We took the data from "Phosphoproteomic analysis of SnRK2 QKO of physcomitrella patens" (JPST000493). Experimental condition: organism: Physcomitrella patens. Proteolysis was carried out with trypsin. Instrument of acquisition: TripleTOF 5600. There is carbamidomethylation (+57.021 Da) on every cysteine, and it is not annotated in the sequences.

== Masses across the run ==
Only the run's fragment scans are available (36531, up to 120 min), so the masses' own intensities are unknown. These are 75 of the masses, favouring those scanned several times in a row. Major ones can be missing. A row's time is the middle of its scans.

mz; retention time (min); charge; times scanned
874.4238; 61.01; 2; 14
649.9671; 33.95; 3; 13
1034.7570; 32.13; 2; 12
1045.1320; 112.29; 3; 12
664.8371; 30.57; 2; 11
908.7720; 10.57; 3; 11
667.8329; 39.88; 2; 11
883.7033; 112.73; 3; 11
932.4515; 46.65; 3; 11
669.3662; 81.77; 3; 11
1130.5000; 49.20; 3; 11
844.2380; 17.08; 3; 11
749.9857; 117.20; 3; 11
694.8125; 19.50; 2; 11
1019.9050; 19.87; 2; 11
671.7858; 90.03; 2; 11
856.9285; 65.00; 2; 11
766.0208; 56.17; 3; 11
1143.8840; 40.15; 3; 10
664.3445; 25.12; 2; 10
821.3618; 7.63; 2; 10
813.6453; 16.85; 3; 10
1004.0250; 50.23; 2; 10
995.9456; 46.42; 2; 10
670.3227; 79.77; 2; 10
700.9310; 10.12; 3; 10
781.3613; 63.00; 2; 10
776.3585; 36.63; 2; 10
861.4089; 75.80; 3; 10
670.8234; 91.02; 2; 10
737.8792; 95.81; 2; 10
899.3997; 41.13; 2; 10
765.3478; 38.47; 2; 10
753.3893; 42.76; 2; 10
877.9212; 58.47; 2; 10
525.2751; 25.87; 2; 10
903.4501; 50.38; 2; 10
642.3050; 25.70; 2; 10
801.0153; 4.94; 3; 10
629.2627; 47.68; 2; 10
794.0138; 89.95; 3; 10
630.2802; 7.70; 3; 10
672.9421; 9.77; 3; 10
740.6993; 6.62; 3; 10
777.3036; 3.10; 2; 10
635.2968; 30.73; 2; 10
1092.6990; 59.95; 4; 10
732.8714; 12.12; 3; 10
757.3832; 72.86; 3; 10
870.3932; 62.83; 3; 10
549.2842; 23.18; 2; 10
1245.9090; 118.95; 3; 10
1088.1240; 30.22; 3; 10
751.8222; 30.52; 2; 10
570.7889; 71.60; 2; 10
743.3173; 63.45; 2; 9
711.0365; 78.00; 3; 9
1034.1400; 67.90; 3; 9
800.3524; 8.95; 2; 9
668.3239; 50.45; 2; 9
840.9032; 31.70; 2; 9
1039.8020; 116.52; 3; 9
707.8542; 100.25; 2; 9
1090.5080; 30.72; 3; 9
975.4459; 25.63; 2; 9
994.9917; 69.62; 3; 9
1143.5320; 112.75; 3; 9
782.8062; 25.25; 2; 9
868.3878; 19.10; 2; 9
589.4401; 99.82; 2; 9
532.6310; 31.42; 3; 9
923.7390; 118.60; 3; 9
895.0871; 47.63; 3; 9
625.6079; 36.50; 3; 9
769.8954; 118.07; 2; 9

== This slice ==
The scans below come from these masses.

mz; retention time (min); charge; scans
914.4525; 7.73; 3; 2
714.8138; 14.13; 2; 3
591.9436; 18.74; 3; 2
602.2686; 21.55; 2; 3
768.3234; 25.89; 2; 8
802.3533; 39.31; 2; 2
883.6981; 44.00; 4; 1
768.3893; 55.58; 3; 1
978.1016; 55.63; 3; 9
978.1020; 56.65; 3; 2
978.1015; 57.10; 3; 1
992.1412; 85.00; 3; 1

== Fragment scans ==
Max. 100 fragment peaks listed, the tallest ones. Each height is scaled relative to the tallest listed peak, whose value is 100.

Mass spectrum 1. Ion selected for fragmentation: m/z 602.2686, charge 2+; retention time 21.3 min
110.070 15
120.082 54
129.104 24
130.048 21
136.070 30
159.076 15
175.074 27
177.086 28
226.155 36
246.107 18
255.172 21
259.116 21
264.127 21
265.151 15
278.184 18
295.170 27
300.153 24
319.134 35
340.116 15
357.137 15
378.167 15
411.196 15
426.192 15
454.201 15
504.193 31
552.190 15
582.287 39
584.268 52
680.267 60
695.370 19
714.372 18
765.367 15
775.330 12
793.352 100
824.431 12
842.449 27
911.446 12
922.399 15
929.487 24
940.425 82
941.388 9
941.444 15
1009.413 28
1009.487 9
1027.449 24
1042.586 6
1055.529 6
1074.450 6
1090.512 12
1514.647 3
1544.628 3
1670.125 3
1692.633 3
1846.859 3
Interpretation: KPS(ph)TGELFSSA (prob. 80%); alternatively KPST(ph)GELFSSA (prob. 20%)
The doubt is over which residue is modified.
Peak identities (first sequence): 120.082 -> imm(F) | 159.076 -> y2-H2O | 177.086 -> y2 | 226.155 -> b2 | 246.107 -> y3-H2O | 300.153 -> internal-GEL | 582.287 -> b6-H3PO4 | 680.267 -> b6 | 695.370 -> b7-H3PO4 | 775.330 -> b7-H2O | 793.352 -> b7 | 842.449 -> b8-H3PO4 | 922.399 -> b8-H2O | 929.487 -> b9-H3PO4 | 940.425 -> b8 | 1027.449 -> b9

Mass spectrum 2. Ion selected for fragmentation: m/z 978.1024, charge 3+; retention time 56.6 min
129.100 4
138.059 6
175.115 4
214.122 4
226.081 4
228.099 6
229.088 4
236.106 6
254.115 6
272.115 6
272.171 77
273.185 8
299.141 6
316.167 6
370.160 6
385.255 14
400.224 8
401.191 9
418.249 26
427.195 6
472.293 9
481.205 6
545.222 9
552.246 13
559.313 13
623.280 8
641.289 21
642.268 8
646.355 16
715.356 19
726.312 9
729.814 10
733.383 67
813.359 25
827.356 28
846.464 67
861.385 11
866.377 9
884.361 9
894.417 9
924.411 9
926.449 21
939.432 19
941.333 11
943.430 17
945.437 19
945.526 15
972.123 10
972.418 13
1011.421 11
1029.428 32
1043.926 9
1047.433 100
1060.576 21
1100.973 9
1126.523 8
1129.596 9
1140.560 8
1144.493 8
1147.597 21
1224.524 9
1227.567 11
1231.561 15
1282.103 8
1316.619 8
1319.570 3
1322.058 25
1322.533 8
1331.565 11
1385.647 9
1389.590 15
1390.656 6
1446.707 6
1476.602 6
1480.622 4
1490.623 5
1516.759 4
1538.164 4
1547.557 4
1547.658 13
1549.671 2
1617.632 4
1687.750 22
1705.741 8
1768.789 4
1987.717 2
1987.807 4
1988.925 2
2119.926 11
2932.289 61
Interpretation: VGAGDGPSGEGYPSSASASAS(ph)DVLSSSSLPR (prob. 55%); alternatively VGAGDGPSGEGYPSSASAS(ph)ASDVLSSSSLPR (prob. 35%); alternatively VGAGDGPSGEGYPSSAS(ph)ASASDVLSSSSLPR (prob. 5%)
The doubt is over which residue is modified.
Peak identities (first sequence): 129.100 -> a2 | 272.171 -> y2 | 385.255 -> y3 | 472.293 -> y4 | 559.313 -> y5 | 623.280 -> b8-H2O | 641.289 -> b8 | 646.355 -> y6 | 733.383 -> y7 | 827.356 -> b10 | 846.464 -> y8 | 866.377 -> b11-H2O | 884.361 -> b11 | 943.430 -> y19²⁺ | 945.437 -> parent-H3PO4³⁺ | 945.526 -> y9 | 972.418 -> parent-NH3³⁺ | 1029.428 -> b12-H2O | 1047.433 -> b12 | 1060.576 -> y10 | 1129.596 -> y11-H3PO4 | 1144.493 -> b13 | 1227.567 -> y11 | 1385.647 -> y13 | 1389.590 -> b16 | 1476.602 -> b17 | 1516.759 -> y16-H3PO4 | 1547.658 -> b18 | 1687.750 -> b20-H2O | 1705.741 -> b20 | 1987.717 -> b22 | 2932.289 -> parent

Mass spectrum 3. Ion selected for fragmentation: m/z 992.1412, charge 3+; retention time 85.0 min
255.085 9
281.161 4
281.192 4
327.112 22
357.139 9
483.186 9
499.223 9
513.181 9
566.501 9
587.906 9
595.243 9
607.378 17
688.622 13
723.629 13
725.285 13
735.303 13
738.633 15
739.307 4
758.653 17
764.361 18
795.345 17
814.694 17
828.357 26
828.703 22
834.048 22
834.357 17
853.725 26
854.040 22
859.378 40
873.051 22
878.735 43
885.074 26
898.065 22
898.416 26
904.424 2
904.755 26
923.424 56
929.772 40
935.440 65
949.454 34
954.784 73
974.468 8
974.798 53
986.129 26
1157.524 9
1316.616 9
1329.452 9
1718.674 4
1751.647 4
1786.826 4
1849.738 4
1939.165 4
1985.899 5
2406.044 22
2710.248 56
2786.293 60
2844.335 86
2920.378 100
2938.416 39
Interpretation: no peptide assigned

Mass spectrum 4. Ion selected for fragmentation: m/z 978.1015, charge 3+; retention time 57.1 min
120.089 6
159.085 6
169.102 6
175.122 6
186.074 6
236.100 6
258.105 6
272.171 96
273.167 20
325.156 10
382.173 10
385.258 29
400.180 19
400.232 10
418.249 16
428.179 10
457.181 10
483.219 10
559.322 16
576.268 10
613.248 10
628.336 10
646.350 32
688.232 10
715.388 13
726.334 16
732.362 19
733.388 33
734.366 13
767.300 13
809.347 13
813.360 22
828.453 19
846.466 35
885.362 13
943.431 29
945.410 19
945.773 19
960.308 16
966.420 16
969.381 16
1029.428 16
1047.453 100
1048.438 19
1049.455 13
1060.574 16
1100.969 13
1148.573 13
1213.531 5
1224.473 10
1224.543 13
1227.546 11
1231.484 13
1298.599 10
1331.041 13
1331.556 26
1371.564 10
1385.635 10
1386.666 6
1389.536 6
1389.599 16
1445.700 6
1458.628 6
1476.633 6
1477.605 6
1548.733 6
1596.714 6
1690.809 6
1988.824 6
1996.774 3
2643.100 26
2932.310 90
Interpretation: VGAGDGPSGEGYPSSASASAS(ph)DVLSSSSLPR (prob. 95%)
Peak identities: 175.122 -> y1 | 272.171 -> y2 | 382.173 -> b5-H2O | 385.258 -> y3 | 400.180 -> b5 | 428.179 -> internal-PSGEG | 559.322 -> y5 | 628.336 -> y6-H2O | 646.350 -> y6 | 733.388 -> y7 | 809.347 -> b10-H2O | 828.453 -> y8-H2O | 846.466 -> y8 | 943.431 -> y19²⁺ | 1029.428 -> b12-H2O | 1047.453 -> b12 | 1060.574 -> y10 | 1213.531 -> b14-H2O | 1227.546 -> y11 | 1298.599 -> y12 | 1371.564 -> b16-H2O | 1385.635 -> y13 | 1389.599 -> b16 | 1445.700 -> y15-H3PO4 | 1458.628 -> b17-H2O | 1476.633 -> b17 | 1596.714 -> y16-H2O | 1690.809 -> y18-H3PO4 | 1988.824 -> b23-H3PO4 | 2643.100 -> b29-H2O | 2932.310 -> parent

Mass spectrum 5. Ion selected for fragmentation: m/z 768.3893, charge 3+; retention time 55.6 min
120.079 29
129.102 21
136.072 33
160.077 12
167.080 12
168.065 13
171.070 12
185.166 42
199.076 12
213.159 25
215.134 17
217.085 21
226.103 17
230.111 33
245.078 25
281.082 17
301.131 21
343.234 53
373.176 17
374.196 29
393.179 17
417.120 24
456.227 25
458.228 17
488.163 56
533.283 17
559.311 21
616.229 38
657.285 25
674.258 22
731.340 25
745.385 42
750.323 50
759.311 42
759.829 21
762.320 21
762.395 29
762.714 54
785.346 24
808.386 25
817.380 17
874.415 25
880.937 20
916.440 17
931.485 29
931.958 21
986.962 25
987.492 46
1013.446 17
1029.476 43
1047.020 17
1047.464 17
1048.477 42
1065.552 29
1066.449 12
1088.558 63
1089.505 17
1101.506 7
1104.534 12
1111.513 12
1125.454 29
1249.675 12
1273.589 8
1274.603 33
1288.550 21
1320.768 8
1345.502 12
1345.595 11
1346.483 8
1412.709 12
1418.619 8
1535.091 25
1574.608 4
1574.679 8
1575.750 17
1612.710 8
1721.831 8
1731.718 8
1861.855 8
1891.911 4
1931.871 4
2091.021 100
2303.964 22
Interpretation: LVTQTSVYHWTIEGESEPVK (prob. 99%)
Peak identities: 129.102 -> y1-H2O | 185.166 -> a2 | 213.159 -> b2 | 343.234 -> y3 | 559.311 -> y5 | 745.385 -> y7 | 762.395 -> parent-H2O³⁺ | 762.714 -> parent-NH3³⁺ | 874.415 -> y8 | 880.937 -> y15²⁺ | 916.440 -> b16²⁺ | 986.962 -> y17-NH3²⁺ | 987.492 -> y9 | 1029.476 -> b18²⁺ | 1088.558 -> y10 | 1274.603 -> y11 | 1412.709 -> b12-NH3 | 2091.021 -> y18

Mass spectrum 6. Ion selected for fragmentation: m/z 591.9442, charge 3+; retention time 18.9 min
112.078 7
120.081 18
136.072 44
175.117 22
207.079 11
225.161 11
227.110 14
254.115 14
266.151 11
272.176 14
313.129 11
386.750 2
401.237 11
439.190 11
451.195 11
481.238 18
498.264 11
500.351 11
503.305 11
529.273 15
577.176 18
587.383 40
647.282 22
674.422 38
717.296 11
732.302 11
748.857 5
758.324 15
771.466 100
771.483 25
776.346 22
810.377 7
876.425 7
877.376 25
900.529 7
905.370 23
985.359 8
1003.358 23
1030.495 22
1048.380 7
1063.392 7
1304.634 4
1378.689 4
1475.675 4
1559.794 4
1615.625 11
Interpretation: GGYGRDS(ph)TEPSSLLVR (prob. 60%); alternatively GGYGRDST(ph)EPSSLLVR (prob. 30%)
The doubt is over which residue is modified.
Peak identities (first sequence): 175.117 -> y1 | 401.237 -> internal-SSLL | 500.351 -> y4 | 587.383 -> y5 | 674.422 -> y6 | 748.857 -> y13²⁺ | 771.466 -> y7 | 776.346 -> b8-H3PO4 | 900.529 -> y8 | 905.370 -> b9-H3PO4 | 985.359 -> b9-H2O | 1003.358 -> b9

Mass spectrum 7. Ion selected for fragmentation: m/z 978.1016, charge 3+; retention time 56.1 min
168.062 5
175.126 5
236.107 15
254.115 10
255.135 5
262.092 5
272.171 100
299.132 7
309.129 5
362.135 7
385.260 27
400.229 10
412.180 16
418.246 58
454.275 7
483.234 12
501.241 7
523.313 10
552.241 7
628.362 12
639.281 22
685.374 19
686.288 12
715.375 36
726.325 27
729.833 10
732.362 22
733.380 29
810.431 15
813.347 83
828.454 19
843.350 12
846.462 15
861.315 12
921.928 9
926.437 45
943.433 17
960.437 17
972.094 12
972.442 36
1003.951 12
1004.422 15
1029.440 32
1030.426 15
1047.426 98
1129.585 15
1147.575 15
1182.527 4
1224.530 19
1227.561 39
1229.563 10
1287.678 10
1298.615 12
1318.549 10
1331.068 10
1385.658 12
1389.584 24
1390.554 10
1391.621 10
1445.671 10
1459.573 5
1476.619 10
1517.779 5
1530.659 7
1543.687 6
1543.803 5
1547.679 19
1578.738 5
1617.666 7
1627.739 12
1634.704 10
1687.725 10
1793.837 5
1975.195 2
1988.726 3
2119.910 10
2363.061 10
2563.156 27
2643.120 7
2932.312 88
The same precursor as scan 4. A modification may sit on another residue here, which would move the fragments between the two sites. Recurring here: that scan's b16, b17, y2, y3, y11, y12, y13 and y19²⁺.
Interpretation: VGAGDGPSGEGYPSSASASASDVLSSSS(ph)LPR (prob. 80%); alternatively VGAGDGPSGEGYPSSASASASDVLSSS(ph)SLPR (prob. 10%)
The doubt is over which residue is modified.
Peak identities (first sequence): 272.171 -> y2 | 385.260 -> y3 | 454.275 -> y4-H3PO4 | 639.281 -> y5 | 715.375 -> y7-H3PO4 | 726.325 -> y6 | 813.347 -> y7 | 828.454 -> y8-H3PO4 | 926.437 -> y8 | 943.433 -> y19²⁺ | 972.094 -> parent-H2O³⁺ | 972.442 -> parent-NH3³⁺ | 1029.440 -> b12-H2O | 1047.426 -> b12 | 1129.585 -> y11-H3PO4 | 1227.561 -> y11 | 1229.563 -> y25-H2O²⁺ | 1287.678 -> y13-H3PO4 | 1298.615 -> y12 | 1318.549 -> b15 | 1385.658 -> y13 | 1389.584 -> b16 | 1476.619 -> b17 | 1543.687 -> y15 | 1547.679 -> b18 | 1634.704 -> b19 | 1687.725 -> b20-H2O | 2119.910 -> b24 | 2363.061 -> b27-H2O | 2563.156 -> b29-H3PO4 | 2643.120 -> b29-H2O

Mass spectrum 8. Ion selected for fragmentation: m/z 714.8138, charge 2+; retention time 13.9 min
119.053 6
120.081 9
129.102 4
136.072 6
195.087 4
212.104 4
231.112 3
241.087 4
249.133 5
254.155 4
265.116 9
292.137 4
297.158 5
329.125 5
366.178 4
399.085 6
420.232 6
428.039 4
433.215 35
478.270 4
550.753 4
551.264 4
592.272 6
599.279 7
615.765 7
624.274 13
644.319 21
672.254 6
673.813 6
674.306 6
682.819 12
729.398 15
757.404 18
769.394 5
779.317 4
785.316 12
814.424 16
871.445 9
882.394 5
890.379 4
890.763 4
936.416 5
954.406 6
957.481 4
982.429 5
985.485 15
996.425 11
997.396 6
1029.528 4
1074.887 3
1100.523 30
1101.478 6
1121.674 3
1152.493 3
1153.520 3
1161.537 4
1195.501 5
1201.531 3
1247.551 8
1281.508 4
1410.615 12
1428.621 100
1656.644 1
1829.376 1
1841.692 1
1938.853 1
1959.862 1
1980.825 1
Interpretation: FERPNLGGNDM(ox)Y (prob. 99%)
Peak identities: 120.081 -> imm(F) | 433.215 -> b3 | 550.753 -> b10²⁺ | 615.765 -> b11-NH3²⁺ | 624.274 -> b11²⁺ | 644.319 -> b5 | 682.819 -> parent-CH4SO²⁺ | 757.404 -> b6 | 785.316 -> y7 | 814.424 -> b7 | 871.445 -> b8 | 985.485 -> b9 | 996.425 -> y9 | 1100.523 -> b10 | 1152.493 -> y10 | 1247.551 -> b11 | 1428.621 -> parent

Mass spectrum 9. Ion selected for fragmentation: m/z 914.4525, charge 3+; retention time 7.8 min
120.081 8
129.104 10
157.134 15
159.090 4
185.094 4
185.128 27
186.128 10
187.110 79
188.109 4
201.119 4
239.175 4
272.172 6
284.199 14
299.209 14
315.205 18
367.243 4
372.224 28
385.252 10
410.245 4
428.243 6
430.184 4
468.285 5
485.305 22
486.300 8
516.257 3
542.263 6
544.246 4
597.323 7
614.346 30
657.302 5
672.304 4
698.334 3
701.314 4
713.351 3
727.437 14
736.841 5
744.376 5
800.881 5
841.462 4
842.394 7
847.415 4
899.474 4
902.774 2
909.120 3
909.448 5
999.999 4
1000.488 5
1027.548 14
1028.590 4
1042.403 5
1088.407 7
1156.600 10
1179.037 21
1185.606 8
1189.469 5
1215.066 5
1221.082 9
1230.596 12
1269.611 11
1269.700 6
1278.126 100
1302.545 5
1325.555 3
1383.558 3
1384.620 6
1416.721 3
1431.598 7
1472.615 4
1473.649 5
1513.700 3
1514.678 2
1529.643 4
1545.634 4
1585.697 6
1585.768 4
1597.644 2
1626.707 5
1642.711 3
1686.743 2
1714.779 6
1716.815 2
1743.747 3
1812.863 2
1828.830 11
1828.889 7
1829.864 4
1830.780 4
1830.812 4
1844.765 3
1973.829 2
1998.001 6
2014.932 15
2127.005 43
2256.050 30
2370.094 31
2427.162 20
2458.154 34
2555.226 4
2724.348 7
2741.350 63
Interpretation: ALVTTEEGQGSHDFIENWLEIGKPA (prob. 99%)
Peak identities: 120.081 -> imm(F) | 157.134 -> a2 | 159.090 -> imm(W) | 185.128 -> b2 | 187.110 -> y2 | 284.199 -> b3 | 299.209 -> internal-IGK | 315.205 -> y3 | 372.224 -> y4 | 385.252 -> b4 | 468.285 -> b5-H2O | 485.305 -> y5 | 486.300 -> b5 | 597.323 -> b6-H2O | 614.346 -> y6 | 727.437 -> y7 | 736.841 -> b14²⁺ | 744.376 -> b7 | 1027.548 -> y9 | 1156.600 -> y10 | 1179.037 -> y21²⁺ | 1221.082 -> y22-NH3²⁺ | 1269.611 -> b23-NH3²⁺ | 1269.700 -> y11 | 1278.126 -> b23²⁺ | 1585.768 -> b15 | 1714.779 -> b16 | 1812.863 -> y16 | 1828.830 -> b17 | 1998.001 -> y18 | 2014.932 -> b18 | 2127.005 -> y19 | 2256.050 -> y20 | 2370.094 -> b21 | 2427.162 -> b22 | 2458.154 -> y22 | 2555.226 -> b23 | 2741.350 -> parent

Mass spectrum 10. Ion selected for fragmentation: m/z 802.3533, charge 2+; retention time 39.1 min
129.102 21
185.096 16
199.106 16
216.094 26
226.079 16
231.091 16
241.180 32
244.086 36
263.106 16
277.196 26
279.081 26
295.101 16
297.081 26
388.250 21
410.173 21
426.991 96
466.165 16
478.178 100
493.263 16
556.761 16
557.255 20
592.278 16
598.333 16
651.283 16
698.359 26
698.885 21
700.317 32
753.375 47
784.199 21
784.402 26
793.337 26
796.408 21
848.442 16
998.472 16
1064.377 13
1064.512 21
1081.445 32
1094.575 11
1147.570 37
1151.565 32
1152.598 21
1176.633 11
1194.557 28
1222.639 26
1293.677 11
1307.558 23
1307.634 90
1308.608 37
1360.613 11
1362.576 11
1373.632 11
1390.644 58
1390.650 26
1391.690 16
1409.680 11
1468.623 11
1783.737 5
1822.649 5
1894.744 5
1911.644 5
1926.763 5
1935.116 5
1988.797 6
Interpretation: NENDTELHQILT(ph)P (prob. 99%)
Peak identities: 199.106 -> y2-H3PO4 | 216.094 -> a2 | 226.079 -> b2-H2O | 297.081 -> y2 | 410.173 -> y3 | 753.375 -> parent-H3PO4²⁺ | 793.337 -> parent-H2O²⁺ | 1081.445 -> b9 | 1194.557 -> b10 | 1307.634 -> b11 | 1360.613 -> y11 | 1390.650 -> b12-H3PO4 | 1391.690 -> y12-H3PO4

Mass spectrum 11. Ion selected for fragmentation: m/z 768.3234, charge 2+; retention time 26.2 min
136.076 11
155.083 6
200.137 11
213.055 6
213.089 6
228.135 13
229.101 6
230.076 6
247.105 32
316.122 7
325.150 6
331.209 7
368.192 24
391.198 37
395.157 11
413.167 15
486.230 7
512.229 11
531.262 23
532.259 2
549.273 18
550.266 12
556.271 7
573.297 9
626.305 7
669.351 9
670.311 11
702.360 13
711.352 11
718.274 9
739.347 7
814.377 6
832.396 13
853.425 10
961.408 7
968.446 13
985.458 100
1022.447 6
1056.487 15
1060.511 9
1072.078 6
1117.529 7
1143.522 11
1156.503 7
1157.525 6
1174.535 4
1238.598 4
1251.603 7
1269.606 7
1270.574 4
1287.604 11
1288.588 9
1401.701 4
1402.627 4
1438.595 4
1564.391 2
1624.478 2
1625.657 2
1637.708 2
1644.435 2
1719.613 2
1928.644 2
Interpretation: none found

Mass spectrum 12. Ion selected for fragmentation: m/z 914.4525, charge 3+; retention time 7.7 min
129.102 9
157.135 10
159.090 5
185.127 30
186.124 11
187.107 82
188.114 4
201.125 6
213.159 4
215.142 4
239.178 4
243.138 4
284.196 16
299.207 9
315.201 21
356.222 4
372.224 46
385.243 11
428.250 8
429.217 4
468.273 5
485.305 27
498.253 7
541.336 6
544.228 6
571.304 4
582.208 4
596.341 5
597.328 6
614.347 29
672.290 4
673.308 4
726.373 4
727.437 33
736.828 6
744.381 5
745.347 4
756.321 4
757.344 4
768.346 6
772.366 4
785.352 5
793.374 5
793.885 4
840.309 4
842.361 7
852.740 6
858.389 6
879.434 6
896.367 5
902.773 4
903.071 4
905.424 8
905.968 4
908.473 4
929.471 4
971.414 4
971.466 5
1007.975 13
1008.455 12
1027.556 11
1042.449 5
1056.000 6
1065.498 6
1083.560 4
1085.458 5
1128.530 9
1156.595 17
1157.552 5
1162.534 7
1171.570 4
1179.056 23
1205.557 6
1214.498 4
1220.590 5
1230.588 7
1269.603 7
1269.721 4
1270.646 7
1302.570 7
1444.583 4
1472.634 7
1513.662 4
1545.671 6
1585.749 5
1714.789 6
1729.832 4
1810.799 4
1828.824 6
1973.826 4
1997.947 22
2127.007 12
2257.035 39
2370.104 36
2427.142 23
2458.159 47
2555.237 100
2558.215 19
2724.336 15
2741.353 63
The same precursor as scan 9 and at about the same time. Recurring here: scan 9's y5, y6, y7, y9, y10, y19, y21²⁺ and y22.
Interpretation: ALVTTEEGQGSHDFIENWLEIGKPA (prob. 99%)
Peak identities: 157.135 -> a2 | 159.090 -> imm(W) | 185.127 -> b2 | 186.124 -> internal-GK | 187.107 -> y2 | 201.125 -> internal-VT | 213.159 -> internal-LV | 284.196 -> b3 | 299.207 -> internal-IGK | 315.201 -> y3 | 372.224 -> y4 | 385.243 -> b4 | 428.250 -> internal-EIGK | 468.273 -> b5-H2O | 485.305 -> y5 | 596.341 -> y6-H2O | 597.328 -> b6-H2O | 614.347 -> y6 | 726.373 -> b7-H2O | 727.437 -> y7 | 736.828 -> b14²⁺ | 744.381 -> b7 | 793.374 -> b15²⁺ | 1007.975 -> b18²⁺ | 1027.556 -> y9 | 1056.000 -> b19-NH3²⁺ | 1128.530 -> y20²⁺ | 1156.595 -> y10 | 1179.056 -> y21²⁺ | 1205.557 -> b22-NH3²⁺ | 1220.590 -> y22-H2O²⁺ | 1269.603 -> b23-NH3²⁺ | 1585.749 -> b15 | 1714.789 -> b16 | 1810.799 -> b17-H2O | 1828.824 -> b17 | 1997.947 -> y18 | 2127.007 -> y19 | 2257.035 -> b20 | 2370.104 -> b21 | 2427.142 -> b22 | 2458.159 -> y22 | 2555.237 -> b23 | 2741.353 -> parent

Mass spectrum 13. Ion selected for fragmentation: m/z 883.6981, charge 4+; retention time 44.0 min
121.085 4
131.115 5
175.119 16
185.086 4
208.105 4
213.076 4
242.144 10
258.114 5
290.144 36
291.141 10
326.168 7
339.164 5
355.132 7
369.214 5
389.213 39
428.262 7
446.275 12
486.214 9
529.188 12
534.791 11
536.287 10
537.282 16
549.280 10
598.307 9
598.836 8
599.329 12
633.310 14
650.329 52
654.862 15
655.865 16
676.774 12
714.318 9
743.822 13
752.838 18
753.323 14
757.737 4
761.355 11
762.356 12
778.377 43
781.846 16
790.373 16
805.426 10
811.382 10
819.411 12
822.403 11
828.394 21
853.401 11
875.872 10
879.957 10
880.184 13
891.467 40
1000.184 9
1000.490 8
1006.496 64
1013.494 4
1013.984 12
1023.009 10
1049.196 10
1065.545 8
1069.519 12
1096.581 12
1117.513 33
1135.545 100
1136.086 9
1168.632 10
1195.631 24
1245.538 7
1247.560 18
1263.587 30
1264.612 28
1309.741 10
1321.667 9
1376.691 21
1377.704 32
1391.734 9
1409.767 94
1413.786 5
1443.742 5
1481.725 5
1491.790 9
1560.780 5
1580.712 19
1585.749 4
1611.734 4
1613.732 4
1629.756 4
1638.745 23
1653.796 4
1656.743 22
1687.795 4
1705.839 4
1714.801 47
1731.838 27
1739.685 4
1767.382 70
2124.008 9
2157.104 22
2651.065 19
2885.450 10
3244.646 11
Interpretation: DKEERPDLIVLTPTCTSSILQEDLQNFVDR (prob. 99%)
Peak identities: 175.119 -> y1 | 290.144 -> y2 | 389.213 -> y3 | 536.287 -> y4 | 633.310 -> y5-NH3 | 650.329 -> y5 | 654.862 -> b11²⁺ | 761.355 -> y6-NH3 | 778.377 -> y6 | 891.467 -> y7 | 1006.496 -> y8 | 1013.494 -> y17²⁺ | 1096.581 -> b9 | 1117.513 -> y9-H2O | 1135.545 -> y9 | 1195.631 -> b10 | 1263.587 -> y10 | 1376.691 -> y11 | 1377.704 -> b24²⁺ | 1391.734 -> b12-H2O | 1409.767 -> b12

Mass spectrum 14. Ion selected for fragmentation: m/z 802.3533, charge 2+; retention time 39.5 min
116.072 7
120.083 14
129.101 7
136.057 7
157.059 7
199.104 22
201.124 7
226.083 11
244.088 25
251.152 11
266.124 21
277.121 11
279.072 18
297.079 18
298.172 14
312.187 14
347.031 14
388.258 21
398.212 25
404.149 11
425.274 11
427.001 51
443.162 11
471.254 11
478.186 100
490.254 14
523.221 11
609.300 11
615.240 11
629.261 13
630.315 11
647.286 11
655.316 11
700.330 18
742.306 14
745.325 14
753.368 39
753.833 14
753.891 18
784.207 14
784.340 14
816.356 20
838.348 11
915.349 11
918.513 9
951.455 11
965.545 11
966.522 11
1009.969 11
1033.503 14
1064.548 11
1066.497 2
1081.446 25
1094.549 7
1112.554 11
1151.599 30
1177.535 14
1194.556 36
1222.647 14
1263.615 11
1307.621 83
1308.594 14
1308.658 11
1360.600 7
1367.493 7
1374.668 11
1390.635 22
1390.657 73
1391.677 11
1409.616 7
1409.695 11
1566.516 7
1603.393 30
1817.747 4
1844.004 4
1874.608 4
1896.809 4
Same precursor as scan 10 and at about the same time. Recurring here: that scan's b9, b10, b11, y2 and y11.
Interpretation: NENDTELHQILT(ph)P (prob. 99%)
Peak identities: 116.072 -> y1 | 199.104 -> y2-H3PO4 | 226.083 -> b2-H2O | 244.088 -> b2 | 279.072 -> y2-H2O | 297.079 -> y2 | 312.187 -> y3-H3PO4 | 425.274 -> y4-H3PO4 | 745.325 -> y12²⁺ | 753.368 -> parent-H3PO4²⁺ | 1081.446 -> b9 | 1177.535 -> b10-NH3 | 1194.556 -> b10 | 1307.621 -> b11 | 1360.600 -> y11 | 1390.657 -> b12-H3PO4 | 1391.677 -> y12-H3PO4

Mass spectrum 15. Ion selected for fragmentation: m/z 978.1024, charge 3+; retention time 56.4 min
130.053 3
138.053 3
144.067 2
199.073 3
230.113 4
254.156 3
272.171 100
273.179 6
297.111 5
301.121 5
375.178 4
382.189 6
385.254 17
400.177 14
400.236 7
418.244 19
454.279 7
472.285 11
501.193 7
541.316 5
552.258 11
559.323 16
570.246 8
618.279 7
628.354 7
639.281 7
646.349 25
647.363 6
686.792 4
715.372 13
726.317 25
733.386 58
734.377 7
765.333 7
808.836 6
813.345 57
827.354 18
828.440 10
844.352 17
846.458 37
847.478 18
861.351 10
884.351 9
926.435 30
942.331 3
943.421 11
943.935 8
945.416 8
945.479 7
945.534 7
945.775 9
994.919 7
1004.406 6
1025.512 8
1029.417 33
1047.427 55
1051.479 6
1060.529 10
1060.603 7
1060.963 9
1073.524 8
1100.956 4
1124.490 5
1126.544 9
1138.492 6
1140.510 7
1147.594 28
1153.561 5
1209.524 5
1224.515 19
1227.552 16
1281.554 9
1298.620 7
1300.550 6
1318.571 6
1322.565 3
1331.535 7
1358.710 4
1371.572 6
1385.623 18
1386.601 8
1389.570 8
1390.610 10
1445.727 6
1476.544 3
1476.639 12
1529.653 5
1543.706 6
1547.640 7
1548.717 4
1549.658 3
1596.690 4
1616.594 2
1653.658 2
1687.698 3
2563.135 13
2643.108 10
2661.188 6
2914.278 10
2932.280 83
Same precursor as scan 4. A modification may sit on another residue here, which would move the fragments between the two sites. Shared peaks include that scan's y2, y3, y5, y6, y7, y8, y13 and y19²⁺.
Interpretation: VGAGDGPSGEGYPSSASAS(ph)ASDVLSSSSLPR (prob. 60%); alternatively VGAGDGPSGEGYPSSASASAS(ph)DVLSSSSLPR (prob. 30%)
The doubt is over which residue is modified.
Peak identities (first sequence): 230.113 -> internal-ASA | 272.171 -> y2 | 385.254 -> y3 | 400.177 -> b5 | 454.279 -> y4-H2O | 472.285 -> y4 | 541.316 -> y5-H2O | 559.323 -> y5 | 628.354 -> y6-H2O | 646.349 -> y6 | 715.372 -> y7-H2O | 733.386 -> y7 | 827.354 -> b10 | 846.458 -> y8 | 943.421 -> y19²⁺ | 945.534 -> y9 | 1029.417 -> b12-H2O | 1047.427 -> b12 | 1147.594 -> y11 | 1300.550 -> b15-H2O | 1318.571 -> b15 | 1358.710 -> y14-H3PO4 | 1371.572 -> b16-H2O | 1385.623 -> y13 | 1389.570 -> b16 | 1445.727 -> y15-H3PO4 | 1476.639 -> b17 | 1529.653 -> b18-H2O | 1543.706 -> y15 | 1547.640 -> b18 | 1687.698 -> b20-H3PO4 | 2563.135 -> b29-H3PO4 | 2643.108 -> b29-H2O | 2932.280 -> parent

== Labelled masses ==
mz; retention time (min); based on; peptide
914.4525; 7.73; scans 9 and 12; ALVTTEEGQGSHDFIENWLEIGKPA
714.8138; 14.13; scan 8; FERPNLGGNDM(ox)Y
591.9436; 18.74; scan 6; GGYGRDS(ph)TEPSSLLVR (site uncertain)
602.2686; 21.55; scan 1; KPS(ph)TGELFSSA (site uncertain)
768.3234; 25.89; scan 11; unknown
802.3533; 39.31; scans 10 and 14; NENDTELHQILT(ph)P
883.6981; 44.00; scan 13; DKEERPDLIVLTPTCTSSILQEDLQNFVDR
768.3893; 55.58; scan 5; LVTQTSVYHWTIEGESEPVK
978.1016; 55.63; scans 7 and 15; VGAGDGPSGEGYPSSASASASDVLSSSS(ph)LPR (site uncertain)
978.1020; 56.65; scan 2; VGAGDGPSGEGYPSSASASAS(ph)DVLSSSSLPR (site uncertain)
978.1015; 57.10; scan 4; VGAGDGPSGEGYPSSASASAS(ph)DVLSSSSLPR
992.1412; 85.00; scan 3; unknown